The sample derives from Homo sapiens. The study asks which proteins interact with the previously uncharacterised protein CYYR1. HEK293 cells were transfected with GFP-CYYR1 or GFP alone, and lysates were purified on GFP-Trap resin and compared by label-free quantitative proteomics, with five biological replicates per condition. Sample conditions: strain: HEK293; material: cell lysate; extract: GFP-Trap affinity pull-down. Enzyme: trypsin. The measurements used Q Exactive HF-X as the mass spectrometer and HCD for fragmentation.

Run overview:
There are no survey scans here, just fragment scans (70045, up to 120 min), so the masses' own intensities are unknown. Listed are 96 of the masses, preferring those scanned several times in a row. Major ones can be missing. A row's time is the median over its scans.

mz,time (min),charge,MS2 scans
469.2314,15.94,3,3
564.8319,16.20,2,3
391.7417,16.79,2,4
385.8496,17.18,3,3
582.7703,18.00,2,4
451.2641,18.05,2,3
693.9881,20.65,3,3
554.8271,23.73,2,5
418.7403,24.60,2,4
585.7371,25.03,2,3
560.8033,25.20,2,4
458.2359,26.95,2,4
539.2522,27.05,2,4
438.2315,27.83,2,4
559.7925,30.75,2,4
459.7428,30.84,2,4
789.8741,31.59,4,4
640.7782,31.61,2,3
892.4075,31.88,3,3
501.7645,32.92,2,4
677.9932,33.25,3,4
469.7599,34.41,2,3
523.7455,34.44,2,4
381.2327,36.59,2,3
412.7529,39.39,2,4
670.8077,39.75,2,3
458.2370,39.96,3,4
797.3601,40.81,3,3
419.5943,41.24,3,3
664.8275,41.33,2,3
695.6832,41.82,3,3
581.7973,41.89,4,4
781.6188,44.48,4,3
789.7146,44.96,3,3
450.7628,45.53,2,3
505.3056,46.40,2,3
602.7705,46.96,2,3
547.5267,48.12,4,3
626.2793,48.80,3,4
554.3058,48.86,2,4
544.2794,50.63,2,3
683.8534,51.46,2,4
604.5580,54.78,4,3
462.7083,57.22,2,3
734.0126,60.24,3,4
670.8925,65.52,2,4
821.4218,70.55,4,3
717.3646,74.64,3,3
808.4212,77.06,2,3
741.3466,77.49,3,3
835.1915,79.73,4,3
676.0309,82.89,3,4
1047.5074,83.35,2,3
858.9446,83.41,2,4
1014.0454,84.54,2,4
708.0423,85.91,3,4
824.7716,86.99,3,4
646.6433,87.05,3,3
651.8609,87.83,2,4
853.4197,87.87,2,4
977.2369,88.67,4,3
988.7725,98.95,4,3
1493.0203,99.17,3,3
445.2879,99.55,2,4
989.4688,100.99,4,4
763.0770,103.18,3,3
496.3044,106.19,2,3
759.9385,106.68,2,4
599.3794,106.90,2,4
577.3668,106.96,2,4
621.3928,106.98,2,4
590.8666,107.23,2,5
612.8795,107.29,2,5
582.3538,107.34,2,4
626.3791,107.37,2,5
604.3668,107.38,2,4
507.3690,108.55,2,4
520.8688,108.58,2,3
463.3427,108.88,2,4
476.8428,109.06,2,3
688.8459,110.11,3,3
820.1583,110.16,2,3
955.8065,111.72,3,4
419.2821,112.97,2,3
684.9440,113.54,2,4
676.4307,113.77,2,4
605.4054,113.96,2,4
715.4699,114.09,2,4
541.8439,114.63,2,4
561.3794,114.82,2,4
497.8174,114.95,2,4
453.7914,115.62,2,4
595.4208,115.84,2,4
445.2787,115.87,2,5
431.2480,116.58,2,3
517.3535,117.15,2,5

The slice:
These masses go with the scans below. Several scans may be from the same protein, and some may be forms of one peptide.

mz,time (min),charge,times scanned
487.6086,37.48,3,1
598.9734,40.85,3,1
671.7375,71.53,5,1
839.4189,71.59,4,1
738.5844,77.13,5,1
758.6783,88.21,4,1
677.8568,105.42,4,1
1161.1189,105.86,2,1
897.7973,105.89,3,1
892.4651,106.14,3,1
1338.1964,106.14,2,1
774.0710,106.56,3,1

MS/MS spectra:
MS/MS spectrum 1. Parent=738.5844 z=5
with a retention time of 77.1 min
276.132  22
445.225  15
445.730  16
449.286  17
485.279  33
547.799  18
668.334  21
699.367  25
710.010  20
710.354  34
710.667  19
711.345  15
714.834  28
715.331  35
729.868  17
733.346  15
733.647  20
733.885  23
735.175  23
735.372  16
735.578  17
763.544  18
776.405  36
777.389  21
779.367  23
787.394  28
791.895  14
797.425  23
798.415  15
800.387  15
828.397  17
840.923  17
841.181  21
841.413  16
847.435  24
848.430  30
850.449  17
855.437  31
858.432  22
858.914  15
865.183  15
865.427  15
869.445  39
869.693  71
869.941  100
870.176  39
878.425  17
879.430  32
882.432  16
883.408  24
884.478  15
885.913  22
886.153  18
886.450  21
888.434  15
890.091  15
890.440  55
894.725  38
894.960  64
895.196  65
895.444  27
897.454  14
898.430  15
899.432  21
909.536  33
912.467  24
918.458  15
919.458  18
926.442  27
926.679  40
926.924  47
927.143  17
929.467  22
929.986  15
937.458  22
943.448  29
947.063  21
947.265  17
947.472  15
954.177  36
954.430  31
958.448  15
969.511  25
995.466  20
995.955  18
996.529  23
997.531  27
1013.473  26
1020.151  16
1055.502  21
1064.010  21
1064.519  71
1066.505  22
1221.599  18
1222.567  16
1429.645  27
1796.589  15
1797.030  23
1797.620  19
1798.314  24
Interpretation: LTDTLGRLSHILEMDHFALVVHEQIQYHSTGK, 0.60
Assignments: 547.799 (b10²⁺), 735.175 (precursor-NH3⁵⁺), 735.372 (precursor-NH3⁵⁺ M+1), 735.578 (precursor-NH3⁵⁺ M+2), 848.430 (b15²⁺), 855.437 (y15²⁺), 997.531 (y17²⁺)

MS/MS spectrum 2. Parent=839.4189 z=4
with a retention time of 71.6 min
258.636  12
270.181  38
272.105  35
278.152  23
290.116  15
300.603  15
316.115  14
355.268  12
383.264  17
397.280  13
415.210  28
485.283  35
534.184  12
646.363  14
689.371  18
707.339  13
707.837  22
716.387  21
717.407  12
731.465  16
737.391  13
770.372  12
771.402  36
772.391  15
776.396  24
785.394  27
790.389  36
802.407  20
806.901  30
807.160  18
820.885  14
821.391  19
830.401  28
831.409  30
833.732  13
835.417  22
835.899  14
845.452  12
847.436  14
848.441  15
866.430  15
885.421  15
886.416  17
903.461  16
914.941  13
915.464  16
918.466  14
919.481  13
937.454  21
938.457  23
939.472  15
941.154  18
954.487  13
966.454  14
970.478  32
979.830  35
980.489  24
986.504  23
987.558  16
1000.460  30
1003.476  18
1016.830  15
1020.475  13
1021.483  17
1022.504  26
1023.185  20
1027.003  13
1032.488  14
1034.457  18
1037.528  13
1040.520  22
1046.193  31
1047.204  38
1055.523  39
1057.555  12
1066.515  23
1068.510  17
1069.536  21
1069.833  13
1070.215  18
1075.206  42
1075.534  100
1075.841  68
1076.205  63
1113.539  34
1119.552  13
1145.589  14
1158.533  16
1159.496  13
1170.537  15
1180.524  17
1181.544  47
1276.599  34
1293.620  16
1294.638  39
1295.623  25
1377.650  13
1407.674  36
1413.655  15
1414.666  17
Interpretation: MSAEDIEKVNKGIGIENIHYLNDGLWHMK, 0.99
Assignments: 272.105 (b3-H2O), 278.152 (y2), 290.116 (b3), 415.210 (y3), 534.184 (b5), 707.339 (y11²⁺), 707.837 (y11²⁺ M+1), 771.402 (y6), 820.885 (y13²⁺), 821.391 (y13²⁺ M+1), 885.421 (y14²⁺), 886.416 (y7), 903.461 (y23³⁺), 914.941 (b17²⁺), 941.154 (y24³⁺), 970.478 (y16²⁺), 1000.460 (y8), 1003.476 (b9), 1022.504 (y26³⁺), 1027.003 (y17²⁺), 1046.193 (y27³⁺), 1055.523 (y18²⁺), 1075.206 (y28³⁺), 1075.534 (y28³⁺ M+1), 1113.539 (y9), 1119.552 (y19²⁺), 1276.599 (y10), 1413.655 (y11), 1414.666 (y11 M+1)

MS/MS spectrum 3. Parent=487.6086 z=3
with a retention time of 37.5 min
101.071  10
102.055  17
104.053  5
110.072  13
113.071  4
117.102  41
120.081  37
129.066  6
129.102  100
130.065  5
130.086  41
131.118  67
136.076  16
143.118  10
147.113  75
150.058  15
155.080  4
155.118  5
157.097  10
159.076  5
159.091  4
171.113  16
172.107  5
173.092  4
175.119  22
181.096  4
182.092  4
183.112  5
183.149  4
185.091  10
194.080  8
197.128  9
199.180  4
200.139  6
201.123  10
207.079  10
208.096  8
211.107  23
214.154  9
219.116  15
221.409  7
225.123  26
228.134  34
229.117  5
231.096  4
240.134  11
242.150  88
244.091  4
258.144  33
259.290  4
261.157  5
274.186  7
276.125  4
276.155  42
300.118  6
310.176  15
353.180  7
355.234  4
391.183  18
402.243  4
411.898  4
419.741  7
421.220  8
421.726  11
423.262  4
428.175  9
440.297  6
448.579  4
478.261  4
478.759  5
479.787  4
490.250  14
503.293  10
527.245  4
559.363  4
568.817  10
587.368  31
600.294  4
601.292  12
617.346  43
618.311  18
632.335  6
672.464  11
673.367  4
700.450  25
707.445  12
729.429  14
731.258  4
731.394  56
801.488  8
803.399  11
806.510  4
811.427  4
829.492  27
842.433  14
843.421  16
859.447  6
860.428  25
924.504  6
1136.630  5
Interpretation: VQPSDQVGKVIYK, 0.99
Assignments: 101.071 (immonium Q), 129.102 (y1-H2O), 130.086 (y1-NH3), 136.076 (immonium Y), 147.113 (y1), 200.139 (a2), 211.107 (b2-NH3), 228.134 (b2), 310.176 (y2), 411.898 (y11³⁺), 423.262 (y3), 527.245 (b5), 568.817 (y10²⁺), 617.346 (y11²⁺), 707.445 (y6), 806.510 (y7), 1136.630 (y10)
Probable co-eluting peptide: LQIQVDEK (2+, m/z 486.77): 242.150 (b2), 276.155 (y2), 355.234 (b3), 391.183 (y3), 490.250 (y4), 618.311 (y5), 731.394 (y6), 859.447 (y7)

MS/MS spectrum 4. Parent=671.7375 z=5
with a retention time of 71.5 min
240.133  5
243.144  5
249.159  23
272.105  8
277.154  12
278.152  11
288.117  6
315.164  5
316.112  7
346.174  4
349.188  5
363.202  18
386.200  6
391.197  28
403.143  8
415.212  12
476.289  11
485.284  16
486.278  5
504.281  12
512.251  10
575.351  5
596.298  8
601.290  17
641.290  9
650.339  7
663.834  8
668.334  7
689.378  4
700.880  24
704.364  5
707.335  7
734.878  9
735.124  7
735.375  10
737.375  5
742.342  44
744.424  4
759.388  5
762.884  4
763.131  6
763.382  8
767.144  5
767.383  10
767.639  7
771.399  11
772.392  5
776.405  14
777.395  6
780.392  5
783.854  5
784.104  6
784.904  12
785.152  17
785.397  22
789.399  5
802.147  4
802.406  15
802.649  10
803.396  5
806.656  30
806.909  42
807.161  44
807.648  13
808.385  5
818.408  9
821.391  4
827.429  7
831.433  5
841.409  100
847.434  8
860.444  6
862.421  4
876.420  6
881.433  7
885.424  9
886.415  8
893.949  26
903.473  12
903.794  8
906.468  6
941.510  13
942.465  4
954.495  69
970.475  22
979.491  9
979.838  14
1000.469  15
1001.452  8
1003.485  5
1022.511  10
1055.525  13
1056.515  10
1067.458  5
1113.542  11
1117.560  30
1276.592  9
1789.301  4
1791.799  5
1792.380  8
The same neutral mass as scan 2, in a different charge state and at about the same time. Recurring here: that scan's y9, y10, y11²⁺, y14²⁺, y16²⁺, y18²⁺, y23³⁺ and y26³⁺.
Interpretation: MSAEDIEKVNKGIGIENIHYLNDGLWHMK, 0.99
Assignments: 272.105 (b3-H2O), 278.152 (y2), 386.200 (y6²⁺), 415.212 (y3), 601.290 (y4), 668.334 (precursor-NH3⁵⁺), 707.335 (y11²⁺), 771.399 (y6), 784.904 (b15-NH3²⁺), 860.444 (y22³⁺), 876.420 (y14-H2O²⁺), 885.424 (y14²⁺), 886.415 (y7), 903.473 (y23³⁺), 970.475 (y16²⁺), 979.491 (y25³⁺), 1000.469 (y8), 1003.485 (b9), 1022.511 (y26³⁺), 1055.525 (y18²⁺), 1113.542 (y9), 1276.592 (y10)

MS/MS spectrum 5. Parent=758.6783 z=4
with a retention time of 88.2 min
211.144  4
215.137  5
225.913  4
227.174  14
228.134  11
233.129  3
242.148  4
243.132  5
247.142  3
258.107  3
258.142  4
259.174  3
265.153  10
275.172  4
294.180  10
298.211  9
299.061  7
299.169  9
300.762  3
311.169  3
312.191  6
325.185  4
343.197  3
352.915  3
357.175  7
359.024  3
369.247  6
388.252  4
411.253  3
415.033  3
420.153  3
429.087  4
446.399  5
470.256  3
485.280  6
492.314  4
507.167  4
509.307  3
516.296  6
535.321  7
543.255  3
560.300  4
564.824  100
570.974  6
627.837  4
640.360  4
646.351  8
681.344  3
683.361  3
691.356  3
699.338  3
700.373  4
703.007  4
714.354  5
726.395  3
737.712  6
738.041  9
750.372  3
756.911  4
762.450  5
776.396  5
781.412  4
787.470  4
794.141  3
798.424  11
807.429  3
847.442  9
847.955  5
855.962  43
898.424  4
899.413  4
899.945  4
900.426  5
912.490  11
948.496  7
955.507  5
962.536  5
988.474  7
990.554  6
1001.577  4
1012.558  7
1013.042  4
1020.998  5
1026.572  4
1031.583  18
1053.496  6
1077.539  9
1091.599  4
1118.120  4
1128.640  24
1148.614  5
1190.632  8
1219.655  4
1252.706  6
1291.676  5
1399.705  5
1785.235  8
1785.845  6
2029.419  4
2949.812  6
Interpretation: VQELGLSAPLTVLPTITCGHTIEILREK, 0.90
Assignments: 228.134 (b2), 258.142 (y2-H2O), 294.180 (internal PLT-H2O), 312.191 (internal PLT), 357.175 (b3), 470.256 (b4), 570.974 (y15³⁺), 640.360 (b6), 691.356 (y12-H2O²⁺), 700.373 (y12²⁺), 756.911 (y13²⁺), 781.412 (b8-NH3), 787.470 (y6), 798.424 (b8), 807.429 (y14²⁺), 847.442 (y15-NH3²⁺), 855.962 (y15²⁺), 912.490 (y16²⁺), 962.536 (b27³⁺), 990.554 (b10-H2O), 1001.577 (y8), 1012.558 (y18²⁺), 1091.599 (b11-H2O), 1399.705 (y12)

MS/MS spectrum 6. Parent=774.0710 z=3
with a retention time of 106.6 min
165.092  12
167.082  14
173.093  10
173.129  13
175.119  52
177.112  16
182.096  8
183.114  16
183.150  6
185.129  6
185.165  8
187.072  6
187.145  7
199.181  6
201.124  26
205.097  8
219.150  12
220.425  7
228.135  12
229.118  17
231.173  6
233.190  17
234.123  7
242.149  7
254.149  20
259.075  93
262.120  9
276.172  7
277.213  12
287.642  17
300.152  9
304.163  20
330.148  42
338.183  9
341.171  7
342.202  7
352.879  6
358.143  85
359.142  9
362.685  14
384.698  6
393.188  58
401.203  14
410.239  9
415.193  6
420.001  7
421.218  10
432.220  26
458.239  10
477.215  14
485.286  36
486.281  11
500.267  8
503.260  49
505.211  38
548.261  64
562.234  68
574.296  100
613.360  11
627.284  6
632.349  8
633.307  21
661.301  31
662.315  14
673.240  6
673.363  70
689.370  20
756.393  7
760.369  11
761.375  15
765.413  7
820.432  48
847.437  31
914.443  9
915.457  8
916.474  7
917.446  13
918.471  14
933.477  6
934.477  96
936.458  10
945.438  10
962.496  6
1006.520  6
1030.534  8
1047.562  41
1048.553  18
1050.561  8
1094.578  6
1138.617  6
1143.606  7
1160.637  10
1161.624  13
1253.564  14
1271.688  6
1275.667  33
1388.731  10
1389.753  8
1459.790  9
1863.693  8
Interpretation: [Gln->pyro-Glu]-QM[Oxidation]VFGVVTAIDLLNFVAAQER, 0.99
Assignments: 173.093 (internal TA), 173.129 (internal VT-CO), 175.119 (y1), 183.114 (internal VT-H2O), 185.129 (internal AI), 201.124 (internal VT), 205.097 (internal FG), 228.135 (internal LN), 229.118 (internal ID), 234.123 (internal NF-CO), 242.149 (internal VAA), 259.075 (b2), 262.120 (internal NF), 304.163 (y2), 330.148 (a3), 342.202 (internal IDL), 358.143 (b3), 401.203 (internal TAID), 415.193 (y3-NH3), 432.220 (y3), 477.215 (a4), 503.260 (y4), 505.211 (b4), 562.234 (b5), 574.296 (y5), 633.307 (a6), 661.301 (b6), 673.363 (y6), 760.369 (b7), 820.432 (y7), 914.443 (b9-H2O), 916.474 (y8-H2O), 917.446 (y8-NH3), 934.477 (y8), 1030.534 (y9-NH3), 1047.562 (y9), 1143.606 (y10-NH3), 1160.637 (y10), 1275.667 (y11), 1459.790 (y13)

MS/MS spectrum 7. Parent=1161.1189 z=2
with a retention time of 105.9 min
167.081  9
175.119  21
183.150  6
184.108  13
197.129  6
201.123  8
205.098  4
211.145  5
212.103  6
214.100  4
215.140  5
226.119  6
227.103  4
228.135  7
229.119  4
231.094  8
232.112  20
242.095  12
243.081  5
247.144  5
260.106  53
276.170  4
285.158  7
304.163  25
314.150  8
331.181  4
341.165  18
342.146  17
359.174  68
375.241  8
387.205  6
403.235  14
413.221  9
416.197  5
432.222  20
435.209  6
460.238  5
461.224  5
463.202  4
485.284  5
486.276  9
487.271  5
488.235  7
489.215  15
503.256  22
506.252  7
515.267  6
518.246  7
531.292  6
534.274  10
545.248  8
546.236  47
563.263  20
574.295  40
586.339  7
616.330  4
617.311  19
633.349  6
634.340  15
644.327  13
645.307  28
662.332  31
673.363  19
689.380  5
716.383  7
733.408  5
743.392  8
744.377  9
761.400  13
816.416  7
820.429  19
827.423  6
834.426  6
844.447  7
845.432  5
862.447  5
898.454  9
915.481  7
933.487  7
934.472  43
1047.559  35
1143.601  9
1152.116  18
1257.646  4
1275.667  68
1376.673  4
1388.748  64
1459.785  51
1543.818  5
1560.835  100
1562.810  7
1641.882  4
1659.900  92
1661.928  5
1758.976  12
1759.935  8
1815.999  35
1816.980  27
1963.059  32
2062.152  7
Compared with scan 6, the neutral mass is about 1.03 Da heavier. Shared peaks include that scan's y4, y5, y6, y7, y8, y9, y11 and y13. Moved by the same mass: that scan's b2 to 260.106, b3 to 359.174, b5 to 563.263, b6 to 662.332, b7 to 761.400.
Interpretation: QMVFGVVTAIDLLNFVAAQER, 0.99
Assignments: 175.119 (y1), 201.123 (internal VT), 205.098 (internal FG), 228.135 (internal LN), 229.119 (internal ID), 232.112 (a2), 242.095 (b2-H2O), 243.081 (b2-NH3), 247.144 (internal VF), 260.106 (b2), 304.163 (y2), 331.181 (a3), 341.165 (b3-H2O), 342.146 (b3-NH3), 359.174 (b3), 403.235 (internal VFGV), 432.222 (y3), 488.235 (b4-H2O), 489.215 (b4-NH3), 503.256 (y4), 545.248 (b5-H2O), 546.236 (b5-NH3), 563.263 (b5), 574.295 (y5), 634.340 (a6), 644.327 (b6-H2O), 645.307 (b6-NH3), 662.332 (b6), 673.363 (y6), 733.408 (a7), 743.392 (b7-H2O), 744.377 (b7-NH3), 761.400 (b7), 820.429 (y7), 862.447 (b8), 915.481 (b9-H2O), 933.487 (b9), 934.472 (y8), 1047.559 (y9), 1152.116 (precursor-H2O²⁺), 1257.646 (b12-NH3), 1275.667 (y11), 1388.748 (y12), 1459.785 (y13), 1543.818 (y14-NH3), 1560.835 (y14), 1641.882 (y15-H2O), 1659.900 (y15), 1758.976 (y16), 1815.999 (y17), 1963.059 (y18)

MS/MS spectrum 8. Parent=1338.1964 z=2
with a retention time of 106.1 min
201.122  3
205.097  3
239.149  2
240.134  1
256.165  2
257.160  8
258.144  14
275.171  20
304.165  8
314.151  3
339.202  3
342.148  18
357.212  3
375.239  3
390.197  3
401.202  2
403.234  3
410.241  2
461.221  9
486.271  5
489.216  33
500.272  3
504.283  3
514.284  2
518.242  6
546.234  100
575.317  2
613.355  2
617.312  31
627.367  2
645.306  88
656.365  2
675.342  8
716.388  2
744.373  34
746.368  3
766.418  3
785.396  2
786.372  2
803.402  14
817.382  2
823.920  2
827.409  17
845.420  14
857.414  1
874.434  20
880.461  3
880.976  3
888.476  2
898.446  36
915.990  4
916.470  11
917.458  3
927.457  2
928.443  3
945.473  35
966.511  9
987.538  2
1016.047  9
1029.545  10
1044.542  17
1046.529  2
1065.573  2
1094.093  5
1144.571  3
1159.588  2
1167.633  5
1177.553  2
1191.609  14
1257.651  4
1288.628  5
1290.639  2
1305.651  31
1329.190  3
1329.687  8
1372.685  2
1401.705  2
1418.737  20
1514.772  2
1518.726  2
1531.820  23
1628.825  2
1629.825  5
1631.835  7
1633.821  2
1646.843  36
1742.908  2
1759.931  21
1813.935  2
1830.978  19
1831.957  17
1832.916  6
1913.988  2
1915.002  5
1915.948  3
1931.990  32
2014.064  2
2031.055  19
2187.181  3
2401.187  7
Interpretation: [Gln->pyro-Glu]-QMVFGVVTAIDLLNFVAAQERDQK, 0.99
Assignments: 201.122 (internal VT), 205.097 (internal FG), 256.165 (internal GVV), 257.160 (y2-H2O), 258.144 (y2-NH3), 275.171 (y2), 304.165 (internal VFG), 314.151 (a3), 342.148 (b3), 357.212 (internal GVVT), 390.197 (y3), 401.202 (internal TAID), 403.234 (internal VFGV), 461.221 (a4), 489.216 (b4), 518.242 (a5), 546.234 (b5), 617.312 (a6), 645.306 (b6), 675.342 (y5), 744.373 (b7), 766.418 (y13²⁺), 785.396 (y6-H2O), 786.372 (y6-NH3), 803.402 (y6), 823.920 (y14²⁺), 827.409 (b8-H2O), 845.420 (b8), 857.414 (y7-NH3), 874.434 (y7), 880.461 (y15²⁺), 898.446 (b9-H2O), 915.990 (y16²⁺), 916.470 (b9), 927.457 (y8-H2O), 928.443 (y8-NH3), 945.473 (y8), 966.511 (y17²⁺), 1016.047 (y18²⁺), 1029.545 (b10), 1044.542 (y9), 1065.573 (y19²⁺), 1094.093 (y20²⁺), 1144.571 (b11), 1167.633 (y21²⁺), 1191.609 (y10), 1257.651 (b12), 1288.628 (y11-NH3), 1305.651 (y11), 1329.190 (precursor-H2O²⁺), 1329.687 (precursor-NH3²⁺), 1401.705 (y12-NH3), 1418.737 (y12), 1531.820 (y13), 1628.825 (y14-H2O), 1629.825 (y14-NH3), 1631.835 (b15), 1646.843 (y14), 1742.908 (y15-NH3), 1759.931 (y15), 1813.935 (y16-NH3), 1830.978 (y16), 1913.988 (y17-H2O), 1915.002 (y17-NH3), 2014.064 (y18-NH3), 2187.181 (y20)

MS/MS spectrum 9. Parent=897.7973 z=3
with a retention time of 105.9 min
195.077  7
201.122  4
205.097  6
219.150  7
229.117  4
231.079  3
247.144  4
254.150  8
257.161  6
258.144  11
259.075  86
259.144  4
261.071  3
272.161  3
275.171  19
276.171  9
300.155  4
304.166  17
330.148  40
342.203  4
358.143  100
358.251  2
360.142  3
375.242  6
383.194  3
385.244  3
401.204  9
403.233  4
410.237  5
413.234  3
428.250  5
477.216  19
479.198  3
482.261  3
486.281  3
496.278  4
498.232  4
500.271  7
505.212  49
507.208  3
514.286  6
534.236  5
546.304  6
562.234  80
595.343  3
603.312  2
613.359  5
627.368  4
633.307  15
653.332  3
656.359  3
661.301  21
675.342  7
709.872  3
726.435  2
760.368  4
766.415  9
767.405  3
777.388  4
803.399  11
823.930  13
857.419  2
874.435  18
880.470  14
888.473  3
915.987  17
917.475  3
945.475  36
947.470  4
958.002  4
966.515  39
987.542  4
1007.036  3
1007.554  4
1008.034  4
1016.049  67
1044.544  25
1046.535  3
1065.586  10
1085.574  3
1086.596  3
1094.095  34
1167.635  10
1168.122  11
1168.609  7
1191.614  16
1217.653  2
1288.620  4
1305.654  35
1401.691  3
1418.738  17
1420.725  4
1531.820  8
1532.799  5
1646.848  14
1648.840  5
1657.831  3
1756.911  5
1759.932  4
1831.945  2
Against scan 8, the neutral mass is about 15.99 Da heavier. Shared peaks include that scan's y15, y15²⁺, y16²⁺, y17²⁺, y18²⁺, y19²⁺, y20²⁺ and y21²⁺. Shifted by that mass: scan 8's b3 to 358.143, b4 to 505.212, b5 to 562.234, b6 to 661.301, b7 to 760.368.
Interpretation: [Gln->pyro-Glu]-QM[Oxidation]VFGVVTAIDLLNFVAAQERDQK, 0.99
Assignments: 195.077 (b2-CH4SO), 201.122 (internal VT), 205.097 (internal FG), 219.150 (internal VF-CO), 229.117 (internal ID), 231.079 (a2), 247.144 (internal VF), 254.150 (internal VTA-H2O), 257.161 (y2-H2O), 258.144 (y2-NH3), 259.075 (b2), 272.161 (internal VTA), 275.171 (y2), 300.155 (internal AID), 304.166 (internal VFG), 330.148 (a3), 342.203 (internal IDL), 358.143 (b3), 385.244 (internal VTAI), 401.204 (internal TAID), 403.233 (internal VFGV), 477.216 (a4), 498.232 (b5-CH4SO), 505.212 (b4), 534.236 (a5), 546.304 (y4), 562.234 (b5), 633.307 (a6), 653.332 (y11²⁺), 661.301 (b6), 675.342 (y5), 709.872 (y12²⁺), 760.368 (b7), 766.415 (y13²⁺), 803.399 (y6), 823.930 (y14²⁺), 857.419 (y7-NH3), 874.435 (y7), 880.470 (y15²⁺), 915.987 (y16²⁺), 945.475 (y8), 958.002 (y17-NH3²⁺), 966.515 (y17²⁺), 1007.036 (y18-H2O²⁺), 1016.049 (y18²⁺), 1044.544 (y9), 1065.586 (y19²⁺), 1085.574 (y20-NH3²⁺), 1094.095 (y20²⁺), 1167.635 (y21²⁺), 1191.614 (y10), 1288.620 (y11-NH3), 1305.654 (y11), 1418.738 (y12), 1531.820 (y13), 1646.848 (y14), 1759.932 (y15)

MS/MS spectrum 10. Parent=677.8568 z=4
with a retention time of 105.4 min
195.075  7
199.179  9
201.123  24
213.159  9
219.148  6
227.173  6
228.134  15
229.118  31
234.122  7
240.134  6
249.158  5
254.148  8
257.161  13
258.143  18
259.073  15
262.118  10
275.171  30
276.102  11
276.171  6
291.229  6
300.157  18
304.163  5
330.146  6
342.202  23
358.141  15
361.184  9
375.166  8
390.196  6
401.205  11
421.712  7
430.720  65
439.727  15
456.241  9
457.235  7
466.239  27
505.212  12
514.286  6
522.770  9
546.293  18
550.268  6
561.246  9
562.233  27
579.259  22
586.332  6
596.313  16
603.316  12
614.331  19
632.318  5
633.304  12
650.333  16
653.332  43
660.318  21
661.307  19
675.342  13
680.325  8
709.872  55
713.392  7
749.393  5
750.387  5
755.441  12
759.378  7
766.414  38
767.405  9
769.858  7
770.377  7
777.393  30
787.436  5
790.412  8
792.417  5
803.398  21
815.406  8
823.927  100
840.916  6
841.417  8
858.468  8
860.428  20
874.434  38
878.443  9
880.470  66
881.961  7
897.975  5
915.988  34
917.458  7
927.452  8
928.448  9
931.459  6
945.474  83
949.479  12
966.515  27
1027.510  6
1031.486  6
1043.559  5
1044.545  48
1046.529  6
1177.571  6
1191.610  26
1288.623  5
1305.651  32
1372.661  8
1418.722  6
Compared with scan 9, this peptide measures about 17.03 Da heavier. Recurring here: scan 9's y11, y11²⁺, y12²⁺, y13²⁺, y14²⁺, y15²⁺, y16²⁺ and y17²⁺. Shifted by that mass: scan 9's b2 to 276.102, b3 to 375.166, b5 to 579.259, b7 to 777.393.
Interpretation: QM[Oxidation]VFGVVTAIDLLNFVAAQERDQK, 0.99
Assignments: 199.179 (internal LL-CO), 201.123 (internal VT), 227.173 (internal LL), 228.134 (internal LN), 229.118 (internal ID), 234.122 (internal NF-CO), 257.161 (y2-H2O), 258.143 (y2-NH3), 259.073 (b2-NH3), 262.118 (internal NF), 275.171 (y2), 276.102 (b2), 300.157 (internal AID), 304.163 (internal VFG), 342.202 (internal IDL), 358.141 (b3-NH3), 361.184 (internal NFV), 375.166 (b3), 390.196 (y3), 401.205 (internal TAID), 456.241 (internal DLLN), 505.212 (b4-NH3), 522.770 (y9²⁺), 546.293 (y4), 561.246 (b5-H2O), 562.233 (b5-NH3), 579.259 (b5), 596.313 (y10²⁺), 614.331 (b6-CH4SO), 653.332 (y11²⁺), 660.318 (b6-H2O), 661.307 (b6-NH3), 675.342 (y5), 709.872 (y12²⁺), 713.392 (b7-CH4SO), 759.378 (b7-H2O), 766.414 (y13²⁺), 777.393 (b7), 803.398 (y6), 815.406 (y14-NH3²⁺), 823.927 (y14²⁺), 860.428 (b8-H2O), 874.434 (y7), 878.443 (b8), 880.470 (y15²⁺), 915.988 (y16²⁺), 928.448 (y8-NH3), 945.474 (y8), 949.479 (b9), 966.515 (y17²⁺), 1027.510 (y9-NH3), 1044.545 (y9), 1191.610 (y10), 1288.623 (y11-NH3), 1305.651 (y11)

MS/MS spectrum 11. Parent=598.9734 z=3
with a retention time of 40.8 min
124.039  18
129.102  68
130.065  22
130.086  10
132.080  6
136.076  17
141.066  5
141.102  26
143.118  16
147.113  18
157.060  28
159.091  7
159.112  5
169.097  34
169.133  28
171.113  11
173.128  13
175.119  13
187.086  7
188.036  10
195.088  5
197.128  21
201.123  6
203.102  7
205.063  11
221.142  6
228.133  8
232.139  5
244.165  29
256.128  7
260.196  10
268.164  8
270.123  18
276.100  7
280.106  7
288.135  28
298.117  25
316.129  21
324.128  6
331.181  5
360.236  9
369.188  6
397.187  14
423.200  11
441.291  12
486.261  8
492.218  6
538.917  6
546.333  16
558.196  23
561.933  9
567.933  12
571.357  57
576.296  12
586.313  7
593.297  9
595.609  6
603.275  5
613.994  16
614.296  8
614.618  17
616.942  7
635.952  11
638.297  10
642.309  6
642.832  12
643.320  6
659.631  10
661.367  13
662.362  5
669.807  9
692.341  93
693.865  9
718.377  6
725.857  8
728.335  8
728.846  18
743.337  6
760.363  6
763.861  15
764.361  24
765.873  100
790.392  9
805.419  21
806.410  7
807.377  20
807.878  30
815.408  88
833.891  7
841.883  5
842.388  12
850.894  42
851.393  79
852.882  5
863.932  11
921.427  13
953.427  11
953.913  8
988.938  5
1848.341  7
Interpretation: KFDEKENVSNCIQLK, 0.90
Assignments: 129.102 (y1-H2O), 130.086 (y1-NH3), 147.113 (y1), 260.196 (y2), 593.297 (precursor-NH3³⁺), 693.865 (y12-H2O²⁺), 718.377 (y6), 760.363 (y13²⁺), 805.419 (y7), 833.891 (y14²⁺)

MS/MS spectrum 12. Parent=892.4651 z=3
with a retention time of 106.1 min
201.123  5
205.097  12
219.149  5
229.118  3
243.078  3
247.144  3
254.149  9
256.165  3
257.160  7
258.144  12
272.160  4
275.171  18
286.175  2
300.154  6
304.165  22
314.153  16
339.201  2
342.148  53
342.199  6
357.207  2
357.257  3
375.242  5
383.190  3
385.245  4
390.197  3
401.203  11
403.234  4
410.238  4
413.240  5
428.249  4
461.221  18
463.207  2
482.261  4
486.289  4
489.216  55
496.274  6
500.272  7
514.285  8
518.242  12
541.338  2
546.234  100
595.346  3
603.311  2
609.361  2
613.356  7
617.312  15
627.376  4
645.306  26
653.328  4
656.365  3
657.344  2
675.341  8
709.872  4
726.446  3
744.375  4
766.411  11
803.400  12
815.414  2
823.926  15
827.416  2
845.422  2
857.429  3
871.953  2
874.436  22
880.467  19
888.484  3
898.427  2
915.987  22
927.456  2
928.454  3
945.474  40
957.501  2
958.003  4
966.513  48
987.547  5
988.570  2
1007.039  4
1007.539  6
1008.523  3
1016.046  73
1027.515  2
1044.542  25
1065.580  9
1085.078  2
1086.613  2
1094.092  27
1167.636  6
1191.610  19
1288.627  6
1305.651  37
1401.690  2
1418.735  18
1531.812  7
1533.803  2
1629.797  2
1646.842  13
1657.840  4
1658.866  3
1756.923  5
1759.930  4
The same neutral mass as scan 8, at another charge and at about the same time. The peaks in common include that scan's y14²⁺, y15, y15²⁺, y16²⁺, y17²⁺, y18²⁺, y19²⁺ and y20²⁺.
Interpretation: [Gln->pyro-Glu]-QMVFGVVTAIDLLNFVAAQERDQK, 0.99
Assignments: 201.123 (internal VT), 205.097 (internal FG), 219.149 (internal VF-CO), 229.118 (internal ID), 243.078 (b2), 247.144 (internal VF), 254.149 (internal VTA-H2O), 256.165 (internal GVV), 257.160 (y2-H2O), 258.144 (y2-NH3), 272.160 (internal VTA), 275.171 (y2), 286.175 (internal TAI), 300.154 (internal AID), 304.165 (internal VFG), 314.153 (a3), 342.148 (b3), 342.199 (internal IDL), 385.245 (internal VTAI), 390.197 (y3), 401.203 (internal TAID), 403.234 (internal VFGV), 413.240 (internal AIDL), 461.221 (a4), 489.216 (b4), 518.242 (a5), 546.234 (b5), 617.312 (a6), 645.306 (b6), 653.328 (y11²⁺), 675.341 (y5), 709.872 (y12²⁺), 744.375 (b7), 766.411 (y13²⁺), 803.400 (y6), 815.414 (y14-NH3²⁺), 823.926 (y14²⁺), 827.416 (b8-H2O), 845.422 (b8), 871.953 (y15-NH3²⁺), 874.436 (y7), 880.467 (y15²⁺), 915.987 (y16²⁺), 927.456 (y8-H2O), 928.454 (y8-NH3), 945.474 (y8), 957.501 (y17-H2O²⁺), 958.003 (y17-NH3²⁺), 966.513 (y17²⁺), 1007.039 (y18-H2O²⁺), 1007.539 (y18-NH3²⁺), 1016.046 (y18²⁺), 1027.515 (y9-NH3), 1044.542 (y9), 1065.580 (y19²⁺), 1085.078 (y20-H2O²⁺), 1094.092 (y20²⁺), 1191.610 (y10), 1288.627 (y11-NH3), 1305.651 (y11), 1418.735 (y12), 1531.812 (y13), 1646.842 (y14), 1759.930 (y15)

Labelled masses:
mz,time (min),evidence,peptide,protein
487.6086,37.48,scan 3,VQPSDQVGKVIYK,CBS
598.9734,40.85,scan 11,KFDEKENVSNCIQLK,MCTS1
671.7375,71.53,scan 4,MSAEDIEKVNKGIGIENIHYLNDGLWHMK,MCTS1 (or a close relative)
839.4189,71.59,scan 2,MSAEDIEKVNKGIGIENIHYLNDGLWHMK,MCTS1 (or a close relative)
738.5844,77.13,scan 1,LTDTLGRLSHILEMDHFALVVHEQIQYHSTGK (uncertain),"CBS, if the peptide is right"
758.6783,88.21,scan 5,VQELGLSAPLTVLPTITCGHTIEILREK,CBS
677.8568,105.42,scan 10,QM[Oxidation]VFGVVTAIDLLNFVAAQERDQK,CBS
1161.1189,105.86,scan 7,QMVFGVVTAIDLLNFVAAQER,CBS
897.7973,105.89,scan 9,[Gln->pyro-Glu]-QM[Oxidation]VFGVVTAIDLLNFVAAQERDQK,CBS
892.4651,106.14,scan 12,[Gln->pyro-Glu]-QMVFGVVTAIDLLNFVAAQERDQK,CBS
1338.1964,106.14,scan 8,[Gln->pyro-Glu]-QMVFGVVTAIDLLNFVAAQERDQK,CBS
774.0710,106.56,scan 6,[Gln->pyro-Glu]-QM[Oxidation]VFGVVTAIDLLNFVAAQER,CBS

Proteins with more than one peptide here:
- Scans 2, 4 and 11: 2 peptides of Malignant T-cell-amplified sequence 1 (MCTS1, Q9ULC4). These scans cover residues 4-18 and 150-178 of its 181 residues. 1 of the peptides could also come from a close relative.
- Scans 3, 5, 6, 7, 8, 9, 10 and 12: 4 peptides of Cystathionine beta-synthase (CBS, P35520). These scans cover residues 414-441, 473-485 and 528-551 of its 551 residues. Scan 1 may belong here too.